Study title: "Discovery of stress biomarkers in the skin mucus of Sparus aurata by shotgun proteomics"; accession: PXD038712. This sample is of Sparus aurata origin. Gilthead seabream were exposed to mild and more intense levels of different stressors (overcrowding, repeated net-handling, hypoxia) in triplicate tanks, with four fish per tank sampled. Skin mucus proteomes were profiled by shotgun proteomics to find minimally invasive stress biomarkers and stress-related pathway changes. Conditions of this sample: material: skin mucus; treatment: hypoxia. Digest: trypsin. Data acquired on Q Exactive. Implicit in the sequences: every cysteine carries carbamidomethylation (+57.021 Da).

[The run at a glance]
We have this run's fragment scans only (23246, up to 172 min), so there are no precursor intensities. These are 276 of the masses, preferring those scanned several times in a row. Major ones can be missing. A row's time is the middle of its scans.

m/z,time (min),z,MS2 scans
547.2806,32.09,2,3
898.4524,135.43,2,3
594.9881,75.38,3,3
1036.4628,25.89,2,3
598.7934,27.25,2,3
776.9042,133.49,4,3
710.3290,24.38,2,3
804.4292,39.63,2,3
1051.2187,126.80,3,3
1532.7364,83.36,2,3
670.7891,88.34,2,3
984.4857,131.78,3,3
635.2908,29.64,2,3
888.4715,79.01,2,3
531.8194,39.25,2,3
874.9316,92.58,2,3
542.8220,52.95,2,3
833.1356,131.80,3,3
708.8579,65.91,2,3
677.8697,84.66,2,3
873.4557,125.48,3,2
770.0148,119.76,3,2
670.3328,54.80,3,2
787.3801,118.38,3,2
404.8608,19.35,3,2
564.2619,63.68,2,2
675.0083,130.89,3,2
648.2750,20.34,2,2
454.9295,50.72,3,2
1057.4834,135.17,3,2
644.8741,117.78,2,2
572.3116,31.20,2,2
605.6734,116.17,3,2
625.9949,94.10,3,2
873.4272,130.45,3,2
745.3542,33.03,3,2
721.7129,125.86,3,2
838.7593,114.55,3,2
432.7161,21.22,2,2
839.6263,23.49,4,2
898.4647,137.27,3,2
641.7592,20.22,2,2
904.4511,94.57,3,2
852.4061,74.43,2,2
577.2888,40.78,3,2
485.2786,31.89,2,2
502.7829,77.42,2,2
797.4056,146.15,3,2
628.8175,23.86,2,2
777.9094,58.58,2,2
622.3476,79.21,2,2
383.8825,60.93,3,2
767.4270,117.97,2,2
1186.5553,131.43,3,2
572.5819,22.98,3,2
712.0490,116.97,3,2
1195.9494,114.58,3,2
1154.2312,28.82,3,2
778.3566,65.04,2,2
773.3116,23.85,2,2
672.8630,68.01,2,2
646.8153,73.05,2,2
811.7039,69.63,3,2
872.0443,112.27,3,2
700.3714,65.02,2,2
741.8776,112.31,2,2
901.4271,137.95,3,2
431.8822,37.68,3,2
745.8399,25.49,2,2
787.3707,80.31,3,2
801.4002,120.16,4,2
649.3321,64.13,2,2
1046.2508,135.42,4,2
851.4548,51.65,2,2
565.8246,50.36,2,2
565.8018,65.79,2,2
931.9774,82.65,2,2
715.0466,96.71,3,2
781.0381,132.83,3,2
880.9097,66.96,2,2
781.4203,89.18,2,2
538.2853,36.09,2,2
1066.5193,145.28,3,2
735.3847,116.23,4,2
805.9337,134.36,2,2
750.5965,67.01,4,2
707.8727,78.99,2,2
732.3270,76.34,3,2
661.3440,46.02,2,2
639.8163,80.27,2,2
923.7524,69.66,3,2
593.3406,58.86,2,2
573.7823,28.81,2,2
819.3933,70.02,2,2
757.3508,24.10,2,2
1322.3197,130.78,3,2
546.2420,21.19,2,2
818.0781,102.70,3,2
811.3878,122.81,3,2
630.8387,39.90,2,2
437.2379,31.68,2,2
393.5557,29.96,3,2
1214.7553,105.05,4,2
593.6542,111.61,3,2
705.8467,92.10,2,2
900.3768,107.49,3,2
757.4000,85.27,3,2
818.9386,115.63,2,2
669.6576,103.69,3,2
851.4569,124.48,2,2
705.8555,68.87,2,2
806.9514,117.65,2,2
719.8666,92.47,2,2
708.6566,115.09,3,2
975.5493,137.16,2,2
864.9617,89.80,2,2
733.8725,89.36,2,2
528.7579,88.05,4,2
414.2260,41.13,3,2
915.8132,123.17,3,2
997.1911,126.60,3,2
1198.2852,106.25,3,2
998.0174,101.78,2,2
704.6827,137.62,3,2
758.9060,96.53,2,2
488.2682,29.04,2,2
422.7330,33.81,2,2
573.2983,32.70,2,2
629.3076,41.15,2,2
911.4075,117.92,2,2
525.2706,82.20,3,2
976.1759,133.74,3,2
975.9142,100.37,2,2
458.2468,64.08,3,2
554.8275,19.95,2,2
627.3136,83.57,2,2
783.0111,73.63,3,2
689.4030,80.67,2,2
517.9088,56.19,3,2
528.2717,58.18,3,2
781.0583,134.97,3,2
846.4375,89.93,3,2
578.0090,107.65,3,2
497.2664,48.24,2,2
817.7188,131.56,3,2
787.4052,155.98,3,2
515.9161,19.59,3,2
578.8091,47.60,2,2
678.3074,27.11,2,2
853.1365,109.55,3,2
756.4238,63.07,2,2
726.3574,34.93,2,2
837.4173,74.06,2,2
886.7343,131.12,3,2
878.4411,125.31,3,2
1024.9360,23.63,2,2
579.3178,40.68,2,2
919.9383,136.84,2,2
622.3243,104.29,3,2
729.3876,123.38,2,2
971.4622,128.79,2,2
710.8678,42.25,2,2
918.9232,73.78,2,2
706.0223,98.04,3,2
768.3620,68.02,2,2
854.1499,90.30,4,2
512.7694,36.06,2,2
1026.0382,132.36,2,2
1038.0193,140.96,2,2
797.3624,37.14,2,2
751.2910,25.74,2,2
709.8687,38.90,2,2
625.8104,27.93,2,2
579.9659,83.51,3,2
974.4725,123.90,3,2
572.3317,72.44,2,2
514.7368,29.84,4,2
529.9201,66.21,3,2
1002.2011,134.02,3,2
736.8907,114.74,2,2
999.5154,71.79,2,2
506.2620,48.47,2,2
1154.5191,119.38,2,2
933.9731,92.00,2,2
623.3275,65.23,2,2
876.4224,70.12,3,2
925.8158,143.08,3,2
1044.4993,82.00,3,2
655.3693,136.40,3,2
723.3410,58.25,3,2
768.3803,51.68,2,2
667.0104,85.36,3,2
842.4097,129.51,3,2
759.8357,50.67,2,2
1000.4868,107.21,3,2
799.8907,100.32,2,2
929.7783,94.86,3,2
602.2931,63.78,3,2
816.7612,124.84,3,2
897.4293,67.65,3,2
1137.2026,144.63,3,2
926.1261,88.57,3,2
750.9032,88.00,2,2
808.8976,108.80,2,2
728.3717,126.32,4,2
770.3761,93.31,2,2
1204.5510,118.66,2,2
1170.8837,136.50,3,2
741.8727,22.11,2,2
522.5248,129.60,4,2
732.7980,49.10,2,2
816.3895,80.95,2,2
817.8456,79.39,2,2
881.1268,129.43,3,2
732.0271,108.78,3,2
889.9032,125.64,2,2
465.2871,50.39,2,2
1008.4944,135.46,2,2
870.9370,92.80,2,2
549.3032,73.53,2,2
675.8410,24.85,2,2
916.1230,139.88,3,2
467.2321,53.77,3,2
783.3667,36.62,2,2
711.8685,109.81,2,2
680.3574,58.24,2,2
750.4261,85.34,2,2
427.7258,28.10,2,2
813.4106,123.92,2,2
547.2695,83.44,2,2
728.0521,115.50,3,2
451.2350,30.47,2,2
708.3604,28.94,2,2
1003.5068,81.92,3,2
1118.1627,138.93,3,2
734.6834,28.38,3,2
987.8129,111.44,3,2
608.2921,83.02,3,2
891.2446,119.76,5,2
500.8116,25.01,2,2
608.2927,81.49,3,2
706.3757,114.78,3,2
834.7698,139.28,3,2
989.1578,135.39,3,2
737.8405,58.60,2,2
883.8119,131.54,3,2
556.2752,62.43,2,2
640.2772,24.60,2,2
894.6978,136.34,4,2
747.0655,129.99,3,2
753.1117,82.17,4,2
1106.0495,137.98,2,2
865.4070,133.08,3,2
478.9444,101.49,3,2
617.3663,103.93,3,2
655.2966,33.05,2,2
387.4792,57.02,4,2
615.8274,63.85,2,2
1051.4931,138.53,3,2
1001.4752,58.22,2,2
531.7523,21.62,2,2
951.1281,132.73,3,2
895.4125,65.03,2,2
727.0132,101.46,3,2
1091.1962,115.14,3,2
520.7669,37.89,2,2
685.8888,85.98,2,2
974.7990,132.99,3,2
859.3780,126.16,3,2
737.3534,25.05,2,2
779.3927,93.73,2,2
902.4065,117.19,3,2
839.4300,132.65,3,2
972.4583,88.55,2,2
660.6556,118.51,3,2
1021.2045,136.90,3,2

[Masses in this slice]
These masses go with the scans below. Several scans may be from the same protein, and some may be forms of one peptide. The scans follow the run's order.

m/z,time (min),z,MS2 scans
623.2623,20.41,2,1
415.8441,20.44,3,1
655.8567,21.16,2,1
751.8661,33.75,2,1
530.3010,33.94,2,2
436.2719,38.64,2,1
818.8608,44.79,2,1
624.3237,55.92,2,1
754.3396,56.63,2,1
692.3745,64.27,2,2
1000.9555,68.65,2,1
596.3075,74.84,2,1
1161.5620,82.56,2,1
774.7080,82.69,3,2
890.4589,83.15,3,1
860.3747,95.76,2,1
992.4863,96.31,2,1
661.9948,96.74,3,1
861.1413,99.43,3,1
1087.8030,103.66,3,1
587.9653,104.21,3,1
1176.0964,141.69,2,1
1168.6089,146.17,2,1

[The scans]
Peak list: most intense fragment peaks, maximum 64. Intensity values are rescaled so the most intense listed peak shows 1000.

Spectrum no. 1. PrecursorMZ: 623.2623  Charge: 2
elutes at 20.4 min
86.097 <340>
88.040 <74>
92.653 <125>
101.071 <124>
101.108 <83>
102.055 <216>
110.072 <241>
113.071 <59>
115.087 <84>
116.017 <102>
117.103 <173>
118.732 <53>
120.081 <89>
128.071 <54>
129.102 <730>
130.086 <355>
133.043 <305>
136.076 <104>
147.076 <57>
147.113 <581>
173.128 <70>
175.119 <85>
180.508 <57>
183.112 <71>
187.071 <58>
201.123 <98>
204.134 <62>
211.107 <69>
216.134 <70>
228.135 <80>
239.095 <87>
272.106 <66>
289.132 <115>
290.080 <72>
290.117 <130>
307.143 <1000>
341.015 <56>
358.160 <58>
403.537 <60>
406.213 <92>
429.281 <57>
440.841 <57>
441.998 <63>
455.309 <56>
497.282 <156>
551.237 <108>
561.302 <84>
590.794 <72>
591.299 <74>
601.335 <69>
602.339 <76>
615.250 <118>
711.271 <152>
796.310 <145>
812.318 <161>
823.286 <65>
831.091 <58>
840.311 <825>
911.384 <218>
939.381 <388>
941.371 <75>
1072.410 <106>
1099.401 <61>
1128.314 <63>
Possible identities:
1. RCFSCEVCK	high
Source protein: LIM and SH3 domain protein 1 (LASP1, A0A671W8L0)
Peak assignments:
| m/z | ion |
|---|---|
| 101.108 | K immonium |
| 102.055 | E immonium |
| 120.081 | F immonium |
| 129.102 | y1-H2O+ |
| 130.086 | y1-NH3+ |
| 133.043 | C(cam) immonium |
| 147.113 | y1+ |
| 289.132 | y2-H2O+ |
| 290.080 | internal-CE |
| 290.117 | y2-NH3+ |
| 307.143 | y2+ |
| 406.213 | y3+ |
| 551.237 | b4+ |
| 711.271 | b5+ |
| 812.318 | a6+ |
| 823.286 | b6-NH3+ |
| 840.311 | b6+ |
| 911.384 | y7-H2O+ |
| 939.381 | b7+ |
| 1099.401 | b8+ |

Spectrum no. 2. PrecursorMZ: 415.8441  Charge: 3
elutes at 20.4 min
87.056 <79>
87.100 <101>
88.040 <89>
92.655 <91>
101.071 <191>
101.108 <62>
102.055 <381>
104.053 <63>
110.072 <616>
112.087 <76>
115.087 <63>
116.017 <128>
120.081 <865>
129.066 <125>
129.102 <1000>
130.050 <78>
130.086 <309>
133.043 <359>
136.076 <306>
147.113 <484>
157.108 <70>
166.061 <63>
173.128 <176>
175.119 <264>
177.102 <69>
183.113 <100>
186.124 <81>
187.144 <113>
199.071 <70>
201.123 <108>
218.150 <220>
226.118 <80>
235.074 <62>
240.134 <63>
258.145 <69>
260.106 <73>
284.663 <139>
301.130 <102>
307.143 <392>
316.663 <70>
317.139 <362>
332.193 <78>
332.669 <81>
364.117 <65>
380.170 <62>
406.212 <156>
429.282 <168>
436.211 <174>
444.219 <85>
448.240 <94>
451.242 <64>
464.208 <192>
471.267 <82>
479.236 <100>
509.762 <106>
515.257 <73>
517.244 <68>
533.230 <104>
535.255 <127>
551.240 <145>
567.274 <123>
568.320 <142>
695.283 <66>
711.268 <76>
The same neutral mass as scan 1, in a different charge state and at about the same time. Shared peaks include scan 1's b4+, b5+, y1+, y2+ and y3+.
Possible identities:
1. RCFSCEVCK	high
Source protein: LIM and SH3 domain protein 1 (LASP1, A0A671W8L0)
Peak assignments:
| m/z | ion |
|---|---|
| 101.108 | K immonium |
| 102.055 | E immonium |
| 112.087 | R-NH3 immonium |
| 120.081 | F immonium |
| 129.102 | y1-H2O+ |
| 130.086 | y1-NH3+ |
| 133.043 | C(cam) immonium |
| 147.113 | y1+ |
| 307.143 | y2+ |
| 317.139 | b2+ |
| 406.212 | y3+ |
| 436.211 | a3+ |
| 464.208 | b3+ |
| 517.244 | y4-H2O+ |
| 533.230 | b4-H2O+ |
| 535.255 | y4+ |
| 551.240 | b4+ |
| 695.283 | y5+ |
| 711.268 | b5+ |

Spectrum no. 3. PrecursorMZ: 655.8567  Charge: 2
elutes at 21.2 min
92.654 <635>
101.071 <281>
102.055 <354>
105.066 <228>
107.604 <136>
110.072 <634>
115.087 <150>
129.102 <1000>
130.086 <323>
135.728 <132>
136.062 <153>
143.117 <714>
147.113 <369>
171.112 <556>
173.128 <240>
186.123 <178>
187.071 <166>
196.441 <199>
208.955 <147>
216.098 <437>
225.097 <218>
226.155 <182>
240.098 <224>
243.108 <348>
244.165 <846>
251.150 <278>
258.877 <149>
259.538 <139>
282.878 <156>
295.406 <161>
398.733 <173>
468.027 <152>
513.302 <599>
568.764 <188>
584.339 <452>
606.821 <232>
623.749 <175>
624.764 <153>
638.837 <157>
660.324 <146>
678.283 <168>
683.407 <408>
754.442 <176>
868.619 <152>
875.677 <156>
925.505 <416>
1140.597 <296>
Possible identities:
1. AVSQNGAVAPATPK	high
Source protein: Replication timing regulatory factor 1 (rif1, A0A671Z0L4)
Peak assignments:
| m/z | ion |
|---|---|
| 101.071 | Q immonium |
| 129.102 | y1-H2O+ |
| 130.086 | y1-NH3+ |
| 143.117 | a2+ |
| 147.113 | y1+ |
| 171.112 | b2+ |
| 226.155 | y2-H2O+ |
| 243.108 | internal-NGA |
| 244.165 | y2+ |
| 513.302 | y5+ |
| 584.339 | y6+ |
| 683.407 | y7+ |
| 754.442 | y8+ |
| 925.505 | y10+ |
| 1140.597 | y12+ |

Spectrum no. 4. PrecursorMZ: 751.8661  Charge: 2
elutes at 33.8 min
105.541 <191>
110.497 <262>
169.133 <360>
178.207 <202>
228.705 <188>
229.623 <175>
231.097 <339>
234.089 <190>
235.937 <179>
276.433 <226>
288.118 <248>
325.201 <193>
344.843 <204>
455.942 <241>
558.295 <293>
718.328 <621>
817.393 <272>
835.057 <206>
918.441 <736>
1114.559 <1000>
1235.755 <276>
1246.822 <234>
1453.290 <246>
Possible identities:
1. TEGTPVTVCGTGAPR	high
Source protein: GDP-L-fucose synthase (GFUS, A0A671VRG1)
Peak assignments:
| m/z | ion |
|---|---|
| 231.097 | b2+ |
| 288.118 | b3+ |
| 558.295 | y6+ |
| 718.328 | y7+ |
| 817.393 | y8+ |
| 918.441 | y9+ |
| 1114.559 | y11+ |

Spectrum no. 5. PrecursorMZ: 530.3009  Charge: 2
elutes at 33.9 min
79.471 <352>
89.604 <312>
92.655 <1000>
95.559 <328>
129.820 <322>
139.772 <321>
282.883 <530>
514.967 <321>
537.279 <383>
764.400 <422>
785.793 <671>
Possible identities:
1. VPVQVAYQR	fairly high
Source protein: Epiplakin 1 (EPPK1, A0A671YTV0)
Peak assignments:
| m/z | ion |
|---|---|
| 537.279 | y4+ |
| 764.400 | y6+ |

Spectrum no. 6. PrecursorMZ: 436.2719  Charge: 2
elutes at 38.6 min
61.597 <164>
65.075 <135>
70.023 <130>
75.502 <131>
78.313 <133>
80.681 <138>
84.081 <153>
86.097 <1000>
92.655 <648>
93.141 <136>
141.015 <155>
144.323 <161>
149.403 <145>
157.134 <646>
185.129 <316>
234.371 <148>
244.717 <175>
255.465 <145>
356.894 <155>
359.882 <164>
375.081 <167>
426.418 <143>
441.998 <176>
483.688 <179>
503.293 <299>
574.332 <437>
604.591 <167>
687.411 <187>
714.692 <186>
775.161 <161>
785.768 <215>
Possible identities:
1. ALLAEAKR	fairly high
Source protein: a variant or close relative of Vinculin (VCL, A0A671YIS2)
Peak assignments:
| m/z | ion |
|---|---|
| 84.081 | K-NH3 immonium |
| 86.097 | L/I immonium |
| 157.134 | a2+ |
| 185.129 | b2+ |
| 503.293 | y4+ |
| 574.332 | y5+ |
| 687.411 | y6+ |

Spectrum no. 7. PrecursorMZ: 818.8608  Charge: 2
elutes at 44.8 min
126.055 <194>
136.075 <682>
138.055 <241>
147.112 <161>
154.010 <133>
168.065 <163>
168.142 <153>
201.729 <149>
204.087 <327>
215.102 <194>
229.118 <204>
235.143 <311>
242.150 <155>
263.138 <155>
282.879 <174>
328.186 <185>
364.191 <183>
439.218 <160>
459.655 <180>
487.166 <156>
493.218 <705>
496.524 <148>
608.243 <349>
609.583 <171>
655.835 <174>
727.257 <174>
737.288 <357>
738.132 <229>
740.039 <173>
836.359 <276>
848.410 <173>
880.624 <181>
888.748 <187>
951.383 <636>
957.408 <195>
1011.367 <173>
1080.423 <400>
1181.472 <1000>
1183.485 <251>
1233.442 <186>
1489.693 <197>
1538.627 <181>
Possible identities:
1. VDIQTEDVEDGTCR	high
Source protein: Filamin B (FLNB, A0A671XU40)
Peak assignments:
| m/z | ion |
|---|---|
| 215.102 | b2+ |
| 328.186 | b3+ |
| 439.218 | b4-NH3+ |
| 493.218 | y4+ |
| 608.243 | y5+ |
| 737.288 | y6+ |
| 836.359 | y7+ |
| 951.383 | y8+ |
| 1080.423 | y9+ |
| 1181.472 | y10+ |

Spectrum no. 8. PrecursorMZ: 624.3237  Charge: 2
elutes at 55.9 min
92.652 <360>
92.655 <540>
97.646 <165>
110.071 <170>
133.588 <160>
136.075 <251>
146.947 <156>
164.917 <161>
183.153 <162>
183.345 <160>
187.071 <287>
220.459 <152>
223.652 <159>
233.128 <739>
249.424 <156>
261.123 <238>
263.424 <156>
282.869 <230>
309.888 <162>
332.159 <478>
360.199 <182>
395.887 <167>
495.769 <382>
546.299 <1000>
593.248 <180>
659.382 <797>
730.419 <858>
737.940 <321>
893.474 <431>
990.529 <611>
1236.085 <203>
Possible identities:
1. ADAPYALSVANR	high
Source protein: Serpin B6 (LOC115569725, A0A671Z396)
Peak assignments:
| m/z | ion |
|---|---|
| 136.075 | Y immonium |
| 187.071 | b2+ |
| 233.128 | internal-PY-CO |
| 261.123 | internal-PY |
| 332.159 | internal-APY |
| 360.199 | y3+ |
| 495.769 | y9++ |
| 546.299 | y5+ |
| 659.382 | y6+ |
| 730.419 | y7+ |
| 893.474 | y8+ |
| 990.529 | y9+ |

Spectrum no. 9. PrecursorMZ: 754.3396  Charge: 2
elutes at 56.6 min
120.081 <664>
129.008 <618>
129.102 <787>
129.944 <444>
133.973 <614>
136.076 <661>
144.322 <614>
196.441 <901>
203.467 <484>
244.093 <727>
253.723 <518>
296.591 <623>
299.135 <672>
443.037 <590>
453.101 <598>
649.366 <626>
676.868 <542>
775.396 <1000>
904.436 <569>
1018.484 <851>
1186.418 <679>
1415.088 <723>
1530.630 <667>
Possible identities:
1. AGDM(ox)VNEPMMVAAR	fairly high
Source protein: Vinculin (VCL, A0A671YIS2)
Peak assignments:
| m/z | ion |
|---|---|
| 244.093 | b3+ |
| 775.396 | y7+ |
| 904.436 | y8+ |
| 1018.484 | y9+ |

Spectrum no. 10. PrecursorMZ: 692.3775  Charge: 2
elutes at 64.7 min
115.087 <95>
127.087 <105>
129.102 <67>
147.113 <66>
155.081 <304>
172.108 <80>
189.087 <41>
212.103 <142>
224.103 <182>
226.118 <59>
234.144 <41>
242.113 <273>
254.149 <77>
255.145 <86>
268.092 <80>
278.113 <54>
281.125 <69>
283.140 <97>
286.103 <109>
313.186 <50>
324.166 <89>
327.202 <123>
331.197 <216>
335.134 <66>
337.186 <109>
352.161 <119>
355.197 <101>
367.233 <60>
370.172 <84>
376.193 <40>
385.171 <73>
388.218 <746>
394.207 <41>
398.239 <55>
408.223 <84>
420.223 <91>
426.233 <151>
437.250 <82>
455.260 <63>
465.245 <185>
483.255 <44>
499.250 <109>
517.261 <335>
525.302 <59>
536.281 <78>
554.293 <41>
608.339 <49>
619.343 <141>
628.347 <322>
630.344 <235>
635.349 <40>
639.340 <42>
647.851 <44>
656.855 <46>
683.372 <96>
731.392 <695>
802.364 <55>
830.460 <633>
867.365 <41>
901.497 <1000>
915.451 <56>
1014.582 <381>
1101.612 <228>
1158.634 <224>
Possible identities:
1. AGPGSLAVTIEGPSK	high
Source protein: Filamin B (FLNB, A0A671XU40)
Peak assignments:
| m/z | ion |
|---|---|
| 127.087 | internal-GP-CO |
| 129.102 | y1-H2O+ |
| 147.113 | y1+ |
| 155.081 | internal-GP |
| 212.103 | internal-GPG |
| 224.103 | internal-PGS-H2O |
| 226.118 | b3+ |
| 234.144 | y2+ |
| 242.113 | internal-PGS |
| 255.145 | a4+ |
| 283.140 | b4+ |
| 313.186 | y3-H2O+ |
| 331.197 | y3+ |
| 352.161 | b5-H2O+ |
| 355.197 | internal-PGSL |
| 370.172 | b5+ |
| 388.218 | y4+ |
| 426.233 | internal-PGSLA |
| 455.260 | a6+ |
| 465.245 | b6-H2O+ |
| 483.255 | b6+ |
| 499.250 | y5-H2O+ |
| 517.261 | y5+ |
| 525.302 | internal-PGSLAV |
| 536.281 | b7-H2O+ |
| 554.293 | b7+ |
| 619.343 | y13-H2O++ |
| 628.347 | y13++ |
| 630.344 | y6+ |
| 635.349 | b8-H2O+ |
| 647.851 | y14-H2O++ |
| 656.855 | y14++ |
| 683.372 | precursor-H2O++ |
| 731.392 | y7+ |
| 830.460 | y8+ |
| 901.497 | y9+ |
| 1014.582 | y10+ |
| 1101.612 | y11+ |
| 1158.634 | y12+ |

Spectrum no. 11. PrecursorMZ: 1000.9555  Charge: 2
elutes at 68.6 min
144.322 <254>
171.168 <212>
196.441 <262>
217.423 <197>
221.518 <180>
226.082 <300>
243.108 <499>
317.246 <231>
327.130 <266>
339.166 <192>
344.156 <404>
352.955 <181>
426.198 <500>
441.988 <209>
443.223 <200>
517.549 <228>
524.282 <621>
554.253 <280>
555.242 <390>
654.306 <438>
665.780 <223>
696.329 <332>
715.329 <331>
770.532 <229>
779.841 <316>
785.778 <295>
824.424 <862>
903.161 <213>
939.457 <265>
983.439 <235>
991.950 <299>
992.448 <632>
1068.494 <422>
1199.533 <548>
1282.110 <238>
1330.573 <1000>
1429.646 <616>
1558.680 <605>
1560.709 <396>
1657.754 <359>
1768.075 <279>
Possible identities:
1. QNTVEVMMEDKGDSVYR	high
Source protein: Filamin B (FLNB, A0A671XU40)
Peak assignments:
| m/z | ion |
|---|---|
| 226.082 | b2-NH3+ |
| 243.108 | b2+ |
| 327.130 | b3-NH3+ |
| 344.156 | b3+ |
| 426.198 | b4-NH3+ |
| 443.223 | b4+ |
| 524.282 | y4+ |
| 554.253 | b5-H2O+ |
| 555.242 | b5-NH3+ |
| 654.306 | b6-NH3+ |
| 696.329 | y6+ |
| 715.329 | y12++ |
| 779.841 | y13++ |
| 824.424 | y7+ |
| 939.457 | y8+ |
| 991.950 | precursor-H2O++ |
| 992.448 | precursor-NH3++ |
| 1068.494 | y9+ |
| 1199.533 | y10+ |
| 1330.573 | y11+ |
| 1429.646 | y12+ |
| 1558.680 | y13+ |
| 1657.754 | y14+ |

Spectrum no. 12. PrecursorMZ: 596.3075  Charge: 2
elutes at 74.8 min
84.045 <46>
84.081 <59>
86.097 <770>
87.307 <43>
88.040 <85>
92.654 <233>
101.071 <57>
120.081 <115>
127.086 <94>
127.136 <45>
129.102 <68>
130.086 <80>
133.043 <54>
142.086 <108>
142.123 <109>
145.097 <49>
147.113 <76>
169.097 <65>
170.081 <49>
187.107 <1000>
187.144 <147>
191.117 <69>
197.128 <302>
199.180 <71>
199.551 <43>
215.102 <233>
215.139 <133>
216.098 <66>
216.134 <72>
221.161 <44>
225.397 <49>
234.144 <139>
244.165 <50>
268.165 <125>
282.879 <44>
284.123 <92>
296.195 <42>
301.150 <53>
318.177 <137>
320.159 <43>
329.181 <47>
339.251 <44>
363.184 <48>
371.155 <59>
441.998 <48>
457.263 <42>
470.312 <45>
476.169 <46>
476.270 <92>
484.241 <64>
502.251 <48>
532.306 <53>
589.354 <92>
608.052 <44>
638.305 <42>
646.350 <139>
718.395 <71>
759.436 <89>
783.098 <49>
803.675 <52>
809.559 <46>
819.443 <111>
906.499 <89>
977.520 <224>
Possible identities:
1. DVSATELLESK	high
Source protein: Epiplakin 1 (EPPK1, A0A671YTV0)
Peak assignments:
| m/z | ion |
|---|---|
| 84.045 | E-H2O immonium |
| 84.081 | K-NH3 immonium |
| 86.097 | L/I immonium |
| 88.040 | a1+ |
| 129.102 | y1-H2O+ |
| 130.086 | y1-NH3+ |
| 147.113 | y1+ |
| 187.107 | a2+ |
| 215.102 | b2+ |
| 216.134 | y2-H2O+ |
| 234.144 | y2+ |
| 284.123 | b3-H2O+ |
| 363.184 | y3+ |
| 457.263 | internal-TELL |
| 476.270 | y4+ |
| 589.354 | y5+ |
| 718.395 | y6+ |
| 819.443 | y7+ |
| 977.520 | y9+ |

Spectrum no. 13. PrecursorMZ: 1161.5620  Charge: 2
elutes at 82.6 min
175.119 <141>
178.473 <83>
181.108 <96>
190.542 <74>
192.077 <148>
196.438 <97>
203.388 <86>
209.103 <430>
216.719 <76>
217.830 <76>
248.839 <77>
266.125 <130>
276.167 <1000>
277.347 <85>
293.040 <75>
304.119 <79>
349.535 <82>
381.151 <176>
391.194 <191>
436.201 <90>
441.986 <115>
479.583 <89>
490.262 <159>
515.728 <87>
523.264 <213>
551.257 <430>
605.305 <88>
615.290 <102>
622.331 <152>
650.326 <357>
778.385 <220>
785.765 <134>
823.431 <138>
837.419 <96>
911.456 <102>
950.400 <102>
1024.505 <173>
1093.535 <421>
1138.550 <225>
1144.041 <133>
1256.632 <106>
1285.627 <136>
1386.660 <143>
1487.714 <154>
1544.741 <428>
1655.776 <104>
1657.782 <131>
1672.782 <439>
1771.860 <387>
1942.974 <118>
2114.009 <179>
Possible identities:
1. AHGDGLVQGTTFNNSSFVVDTR	high
Source protein: Filamin B (FLNB, A0A671XU40)
Peak assignments:
| m/z | ion |
|---|---|
| 175.119 | y1+ |
| 181.108 | a2+ |
| 209.103 | b2+ |
| 266.125 | b3+ |
| 276.167 | y2+ |
| 381.151 | b4+ |
| 391.194 | y3+ |
| 490.262 | y4+ |
| 523.264 | a6+ |
| 551.257 | b6+ |
| 622.331 | a7+ |
| 650.326 | b7+ |
| 778.385 | b8+ |
| 823.431 | y7+ |
| 1024.505 | y9+ |
| 1138.550 | y10+ |
| 1285.627 | y11+ |
| 1386.660 | y12+ |
| 1487.714 | y13+ |
| 1544.741 | y14+ |
| 1655.776 | y15-NH3+ |
| 1672.782 | y15+ |
| 1771.860 | y16+ |
| 2114.009 | y20+ |

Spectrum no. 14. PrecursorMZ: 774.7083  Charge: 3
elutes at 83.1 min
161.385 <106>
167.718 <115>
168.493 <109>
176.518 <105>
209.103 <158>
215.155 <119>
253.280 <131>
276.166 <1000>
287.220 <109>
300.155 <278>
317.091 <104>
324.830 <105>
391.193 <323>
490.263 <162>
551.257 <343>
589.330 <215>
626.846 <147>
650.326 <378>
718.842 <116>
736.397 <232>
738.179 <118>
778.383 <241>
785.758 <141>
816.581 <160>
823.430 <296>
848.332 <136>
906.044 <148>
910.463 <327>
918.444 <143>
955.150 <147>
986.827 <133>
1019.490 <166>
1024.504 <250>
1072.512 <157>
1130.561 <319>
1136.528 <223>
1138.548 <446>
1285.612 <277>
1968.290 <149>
The same neutral mass as scan 13, in a different charge state. Recurring here: that scan's b8+, y2+, y3+, y4+, y7+, y9+, y10+ and y11+.
Possible identities:
1. AHGDGLVQGTTFNNSSFVVDTR	high
Source protein: Filamin B (FLNB, A0A671XU40)
Peak assignments:
| m/z | ion |
|---|---|
| 209.103 | b2+ |
| 276.166 | y2+ |
| 391.193 | y3+ |
| 490.263 | y4+ |
| 551.257 | b6+ |
| 589.330 | y5+ |
| 650.326 | b7+ |
| 736.397 | y6+ |
| 778.383 | b8+ |
| 823.430 | y7+ |
| 910.463 | y8+ |
| 918.444 | b10-H2O+ |
| 1019.490 | b11-H2O+ |
| 1024.504 | y9+ |
| 1138.548 | y10+ |
| 1285.612 | y11+ |

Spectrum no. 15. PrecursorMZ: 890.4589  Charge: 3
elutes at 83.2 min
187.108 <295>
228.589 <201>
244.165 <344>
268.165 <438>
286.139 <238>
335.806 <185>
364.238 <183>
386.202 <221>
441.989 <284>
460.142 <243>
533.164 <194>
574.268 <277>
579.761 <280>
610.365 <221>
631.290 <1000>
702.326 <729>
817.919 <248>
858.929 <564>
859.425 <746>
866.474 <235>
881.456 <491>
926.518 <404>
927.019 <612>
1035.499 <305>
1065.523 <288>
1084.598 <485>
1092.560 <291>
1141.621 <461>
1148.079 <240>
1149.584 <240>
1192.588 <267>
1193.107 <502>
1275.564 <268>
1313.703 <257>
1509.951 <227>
Possible identities:
1. VSVAEGCDPSRVVATGPGLQQALTEK	fairly high
Source protein: Filamin B (FLNB, A0A671XU40)
Peak assignments:
| m/z | ion |
|---|---|
| 187.108 | b2+ |
| 268.165 | b3-H2O+ |
| 579.761 | b11++ |
| 610.365 | internal-PSRVVA |
| 926.518 | y18++ |
| 927.019 | y18++ isotope |
| 1084.598 | y10+ |
| 1092.560 | y21++ |
| 1141.621 | y11+ |
| 1148.079 | y22-H2O++ |
| 1192.588 | y23++ |
| 1313.703 | y13+ |

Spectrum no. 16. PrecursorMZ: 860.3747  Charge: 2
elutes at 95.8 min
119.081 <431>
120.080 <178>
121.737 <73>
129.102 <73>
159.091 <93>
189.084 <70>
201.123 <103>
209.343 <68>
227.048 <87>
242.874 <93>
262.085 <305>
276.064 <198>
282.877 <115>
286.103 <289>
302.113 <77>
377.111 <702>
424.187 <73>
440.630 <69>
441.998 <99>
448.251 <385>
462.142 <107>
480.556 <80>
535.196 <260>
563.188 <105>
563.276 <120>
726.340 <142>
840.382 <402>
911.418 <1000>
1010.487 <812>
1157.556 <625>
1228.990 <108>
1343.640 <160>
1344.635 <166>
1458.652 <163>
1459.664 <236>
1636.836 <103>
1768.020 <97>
Possible identities:
1. TCDWFVANYDTART	high
Source protein: GDP-L-fucose synthase (GFUS, A0A671VRG1)
Peak assignments:
| m/z | ion |
|---|---|
| 120.080 | F immonium |
| 159.091 | W immonium |
| 262.085 | b2+ |
| 276.064 | internal-CD |
| 302.113 | internal-DW |
| 377.111 | b3+ |
| 448.251 | y4+ |
| 462.142 | internal-CDW |
| 535.196 | a4+ |
| 563.188 | b4+ |
| 563.276 | y5+ |
| 726.340 | y6+ |
| 840.382 | y7+ |
| 911.418 | y8+ |
| 1010.487 | y9+ |
| 1157.556 | y10+ |
| 1343.640 | y11+ |
| 1344.635 | y11+ isotope |
| 1458.652 | y12+ |
| 1459.664 | y12+ isotope |

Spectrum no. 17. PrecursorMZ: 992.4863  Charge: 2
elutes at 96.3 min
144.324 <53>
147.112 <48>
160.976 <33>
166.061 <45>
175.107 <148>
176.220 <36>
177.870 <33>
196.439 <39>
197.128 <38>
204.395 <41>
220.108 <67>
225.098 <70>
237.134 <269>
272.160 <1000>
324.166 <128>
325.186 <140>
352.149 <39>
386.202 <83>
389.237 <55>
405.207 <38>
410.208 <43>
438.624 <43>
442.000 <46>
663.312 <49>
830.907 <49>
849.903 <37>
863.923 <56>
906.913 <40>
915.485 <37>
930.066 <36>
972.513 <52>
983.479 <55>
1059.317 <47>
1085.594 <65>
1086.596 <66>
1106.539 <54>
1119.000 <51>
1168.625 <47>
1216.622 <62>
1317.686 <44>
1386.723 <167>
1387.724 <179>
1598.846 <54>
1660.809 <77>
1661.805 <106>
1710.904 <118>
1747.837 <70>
Possible identities:
1. VHSPSGALEECVVTELEK	fairly high
Source protein: Filamin B (FLNB, A0A671XU40)
Peak assignments:
| m/z | ion |
|---|---|
| 147.112 | y1+ |
| 237.134 | b2+ |
| 324.166 | b3+ |
| 389.237 | y3+ |
| 830.907 | y15++ |
| 983.479 | precursor-H2O++ |
| 1106.539 | y9+ |
| 1660.809 | y15+ |
| 1661.805 | y15+ isotope |
| 1747.837 | y16+ |

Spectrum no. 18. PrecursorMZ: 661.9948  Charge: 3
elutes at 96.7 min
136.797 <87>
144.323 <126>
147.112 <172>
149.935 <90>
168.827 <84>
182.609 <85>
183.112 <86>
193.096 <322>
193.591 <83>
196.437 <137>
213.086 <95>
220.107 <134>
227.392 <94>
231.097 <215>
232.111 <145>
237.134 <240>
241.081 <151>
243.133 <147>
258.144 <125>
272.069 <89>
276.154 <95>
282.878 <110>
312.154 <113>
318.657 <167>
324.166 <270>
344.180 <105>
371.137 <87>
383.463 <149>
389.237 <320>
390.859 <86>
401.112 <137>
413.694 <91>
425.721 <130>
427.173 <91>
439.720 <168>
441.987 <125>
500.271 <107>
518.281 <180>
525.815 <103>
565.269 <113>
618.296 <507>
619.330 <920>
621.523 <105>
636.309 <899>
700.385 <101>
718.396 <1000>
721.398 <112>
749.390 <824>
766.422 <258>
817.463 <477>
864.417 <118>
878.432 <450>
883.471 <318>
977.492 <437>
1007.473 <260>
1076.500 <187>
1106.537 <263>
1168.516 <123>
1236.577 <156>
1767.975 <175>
Same neutral mass as scan 17, in a different charge state and at about the same time. The peaks in common include scan 17's b2+, b3+, y1+, y3+ and y9+.
Possible identities:
1. VHSPSGALEECVVTELEK	high
Source protein: Filamin B (FLNB, A0A671XU40)
Peak assignments:
| m/z | ion |
|---|---|
| 147.112 | y1+ |
| 213.086 | internal-TE-H2O |
| 231.097 | internal-TE |
| 237.134 | b2+ |
| 243.133 | internal-LE |
| 258.144 | y2-H2O+ |
| 276.154 | y2+ |
| 318.657 | b7++ |
| 324.166 | b3+ |
| 344.180 | internal-TEL |
| 389.237 | y3+ |
| 439.720 | b9++ |
| 500.271 | y4-H2O+ |
| 518.281 | y4+ |
| 565.269 | b6+ |
| 618.296 | y10++ |
| 619.330 | y5+ |
| 636.309 | b7+ |
| 700.385 | y6-H2O+ |
| 718.396 | y6+ |
| 721.398 | a8+ |
| 749.390 | b8+ |
| 817.463 | y7+ |
| 878.432 | b9+ |
| 977.492 | y8+ |
| 1007.473 | b10+ |
| 1106.537 | y9+ |

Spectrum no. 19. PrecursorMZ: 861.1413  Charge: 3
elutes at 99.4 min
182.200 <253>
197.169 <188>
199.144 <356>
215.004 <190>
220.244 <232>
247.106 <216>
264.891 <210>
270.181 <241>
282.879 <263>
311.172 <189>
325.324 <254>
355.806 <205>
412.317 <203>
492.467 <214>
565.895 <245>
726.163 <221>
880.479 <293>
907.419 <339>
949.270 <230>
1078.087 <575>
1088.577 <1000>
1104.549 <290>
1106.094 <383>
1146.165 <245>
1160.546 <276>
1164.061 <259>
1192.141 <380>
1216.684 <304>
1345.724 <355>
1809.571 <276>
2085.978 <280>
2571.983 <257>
Possible identities:
1. VVATGPGLQQALTEKPNNFNIITR	fairly high
Source protein: Filamin B (FLNB, A0A671XU40)
Peak assignments:
| m/z | ion |
|---|---|
| 199.144 | b2+ |
| 270.181 | b3+ |
| 1088.577 | y9+ |
| 1106.094 | y20++ |
| 1192.141 | y22++ |
| 1216.684 | y10+ |
| 1345.724 | y11+ |

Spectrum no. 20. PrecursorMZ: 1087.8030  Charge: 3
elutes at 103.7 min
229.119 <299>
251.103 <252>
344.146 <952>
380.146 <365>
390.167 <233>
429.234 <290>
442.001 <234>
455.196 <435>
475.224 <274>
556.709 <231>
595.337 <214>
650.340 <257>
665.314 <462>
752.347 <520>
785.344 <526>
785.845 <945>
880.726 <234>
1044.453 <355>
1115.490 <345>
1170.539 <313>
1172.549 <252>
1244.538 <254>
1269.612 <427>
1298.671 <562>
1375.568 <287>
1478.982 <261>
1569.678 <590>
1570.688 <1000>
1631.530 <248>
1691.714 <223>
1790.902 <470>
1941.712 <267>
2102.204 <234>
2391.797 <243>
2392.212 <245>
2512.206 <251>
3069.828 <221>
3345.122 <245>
Possible identities: no reliable match

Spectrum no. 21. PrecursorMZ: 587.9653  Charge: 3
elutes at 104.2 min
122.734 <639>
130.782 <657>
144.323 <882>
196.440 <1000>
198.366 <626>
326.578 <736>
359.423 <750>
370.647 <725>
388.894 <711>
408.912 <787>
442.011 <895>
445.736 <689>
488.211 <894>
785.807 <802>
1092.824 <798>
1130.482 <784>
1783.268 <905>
Possible identities: no confident match

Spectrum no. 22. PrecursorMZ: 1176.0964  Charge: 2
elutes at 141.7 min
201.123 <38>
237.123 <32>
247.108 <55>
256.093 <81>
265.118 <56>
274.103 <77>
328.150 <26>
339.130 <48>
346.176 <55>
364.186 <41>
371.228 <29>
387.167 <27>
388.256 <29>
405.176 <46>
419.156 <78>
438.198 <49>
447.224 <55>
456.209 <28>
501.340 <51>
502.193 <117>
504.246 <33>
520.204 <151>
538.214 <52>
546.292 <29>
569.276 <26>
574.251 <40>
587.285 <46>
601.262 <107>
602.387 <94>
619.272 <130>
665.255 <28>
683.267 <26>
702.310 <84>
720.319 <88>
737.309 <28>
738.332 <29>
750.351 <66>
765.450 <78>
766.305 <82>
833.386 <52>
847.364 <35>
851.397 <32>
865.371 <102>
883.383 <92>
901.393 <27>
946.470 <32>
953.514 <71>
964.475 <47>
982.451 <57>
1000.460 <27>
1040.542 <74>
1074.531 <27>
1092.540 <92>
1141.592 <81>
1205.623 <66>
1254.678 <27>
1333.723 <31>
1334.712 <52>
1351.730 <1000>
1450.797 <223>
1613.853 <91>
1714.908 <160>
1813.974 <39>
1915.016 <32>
Possible identities:
1. DGTYTVTYVPLTSGMYTLQLK	high
Source protein: Filamin B (FLNB, A0A671XU40)
Peak assignments:
| m/z | ion |
|---|---|
| 201.123 | internal-TV |
| 237.123 | internal-TY-CO |
| 247.108 | internal-TY-H2O |
| 256.093 | b3-H2O+ |
| 265.118 | internal-TY |
| 274.103 | b3+ |
| 346.176 | internal-YTV-H2O |
| 364.186 | internal-YTV |
| 371.228 | y3-NH3+ |
| 388.256 | y3+ |
| 419.156 | b4-H2O+ |
| 501.340 | y4+ |
| 520.204 | b5-H2O+ |
| 538.214 | b5+ |
| 587.285 | internal-PLTSGM |
| 602.387 | y5+ |
| 619.272 | b6-H2O+ |
| 720.319 | b7-H2O+ |
| 738.332 | b7+ |
| 765.450 | y6+ |
| 883.383 | b8-H2O+ |
| 901.393 | b8+ |
| 953.514 | y8+ |
| 982.451 | b9-H2O+ |
| 1000.460 | b9+ |
| 1040.542 | y9+ |
| 1141.592 | y10+ |
| 1254.678 | y11+ |
| 1333.723 | y12-H2O+ |
| 1334.712 | y12-NH3+ |
| 1351.730 | y12+ |
| 1450.797 | y13+ |
| 1613.853 | y14+ |
| 1714.908 | y15+ |
| 1813.974 | y16+ |
| 1915.016 | y17+ |

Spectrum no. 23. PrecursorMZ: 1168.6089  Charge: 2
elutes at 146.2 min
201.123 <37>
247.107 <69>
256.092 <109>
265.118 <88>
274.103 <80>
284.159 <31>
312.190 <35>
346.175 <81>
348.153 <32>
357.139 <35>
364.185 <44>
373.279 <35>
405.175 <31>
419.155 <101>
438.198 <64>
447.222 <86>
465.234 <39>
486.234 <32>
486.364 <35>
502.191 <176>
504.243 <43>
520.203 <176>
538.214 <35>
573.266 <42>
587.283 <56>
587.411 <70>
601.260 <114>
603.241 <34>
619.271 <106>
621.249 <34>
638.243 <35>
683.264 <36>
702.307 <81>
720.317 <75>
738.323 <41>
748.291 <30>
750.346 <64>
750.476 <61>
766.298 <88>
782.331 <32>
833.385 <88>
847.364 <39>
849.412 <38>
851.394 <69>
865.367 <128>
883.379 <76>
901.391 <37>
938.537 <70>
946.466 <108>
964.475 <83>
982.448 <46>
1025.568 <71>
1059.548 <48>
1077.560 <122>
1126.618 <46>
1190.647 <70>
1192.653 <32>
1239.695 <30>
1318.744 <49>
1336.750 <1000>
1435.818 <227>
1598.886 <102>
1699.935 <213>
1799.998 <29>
Possible identities:
1. DGTYTVTYVPLTSGMYTLLLK	high
Source protein: a variant or close relative of Filamin B (FLNB, A0A671XU40)
Peak assignments:
| m/z | ion |
|---|---|
| 201.123 | internal-TV |
| 247.107 | internal-TY-H2O |
| 256.092 | b3-H2O+ |
| 265.118 | internal-TY |
| 274.103 | b3+ |
| 312.190 | internal-PLT |
| 346.175 | internal-YTV-H2O |
| 364.185 | internal-YTV |
| 373.279 | y3+ |
| 419.155 | b4-H2O+ |
| 465.234 | internal-TYTV |
| 486.364 | y4+ |
| 520.203 | b5-H2O+ |
| 538.214 | b5+ |
| 587.283 | internal-PLTSGM |
| 587.411 | y5+ |
| 619.271 | b6-H2O+ |
| 720.317 | b7-H2O+ |
| 738.323 | b7+ |
| 750.476 | y6+ |
| 883.379 | b8-H2O+ |
| 901.391 | b8+ |
| 938.537 | y8+ |
| 982.448 | b9-H2O+ |
| 1025.568 | y9+ |
| 1126.618 | y10+ |
| 1239.695 | y11+ |
| 1318.744 | y12-H2O+ |
| 1336.750 | y12+ |
| 1435.818 | y13+ |
| 1598.886 | y14+ |
| 1699.935 | y15+ |

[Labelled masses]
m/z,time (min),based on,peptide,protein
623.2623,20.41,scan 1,RCFSCEVCK,LASP1
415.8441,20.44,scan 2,RCFSCEVCK,LASP1
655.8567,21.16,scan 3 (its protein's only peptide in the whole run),AVSQNGAVAPATPK,rif1 (rests on one peptide)
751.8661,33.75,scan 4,TEGTPVTVCGTGAPR,GFUS
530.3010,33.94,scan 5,VPVQVAYQR,EPPK1
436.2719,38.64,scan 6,ALLAEAKR,a variant or close relative of VCL
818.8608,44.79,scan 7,VDIQTEDVEDGTCR,FLNB
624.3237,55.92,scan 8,ADAPYALSVANR,Serpin B6 (A0A671Z396)
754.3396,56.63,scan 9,AGDM(ox)VNEPMMVAAR,VCL
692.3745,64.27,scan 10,AGPGSLAVTIEGPSK,FLNB
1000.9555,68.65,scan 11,QNTVEVMMEDKGDSVYR,FLNB
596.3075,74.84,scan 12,DVSATELLESK,EPPK1
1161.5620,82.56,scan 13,AHGDGLVQGTTFNNSSFVVDTR,FLNB
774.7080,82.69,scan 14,AHGDGLVQGTTFNNSSFVVDTR,FLNB
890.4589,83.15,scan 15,VSVAEGCDPSRVVATGPGLQQALTEK,FLNB
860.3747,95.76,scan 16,TCDWFVANYDTART,GFUS
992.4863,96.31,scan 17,VHSPSGALEECVVTELEK,FLNB
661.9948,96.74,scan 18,VHSPSGALEECVVTELEK,FLNB
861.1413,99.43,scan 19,VVATGPGLQQALTEKPNNFNIITR,FLNB
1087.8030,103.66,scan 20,not assigned,-
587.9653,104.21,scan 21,not assigned,-
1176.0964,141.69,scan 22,DGTYTVTYVPLTSGMYTLQLK,FLNB
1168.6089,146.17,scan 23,DGTYTVTYVPLTSGMYTLLLK,a variant or close relative of FLNB

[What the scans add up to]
- Scans 4 and 16: 2 peptides of GDP-L-fucose synthase (GFUS, A0A671VRG1). These scans cover residues 253-267 and 361-374 of its 374 residues.
- Scans 5 and 12: 2 peptides of Epiplakin 1 (EPPK1, A0A671YTV0). These scans cover residues 1407-1415 and 1556-1566 of its 3396 residues.
- Scans 6 and 9: 2 peptides of Vinculin (VCL, A0A671YIS2) or of its close relatives.
- Scans 7, 10, 11, 13, 14, 15, 17, 18, 19, 22 and 23: 9 peptides of Filamin B (FLNB, A0A671XU40) or of its close relatives.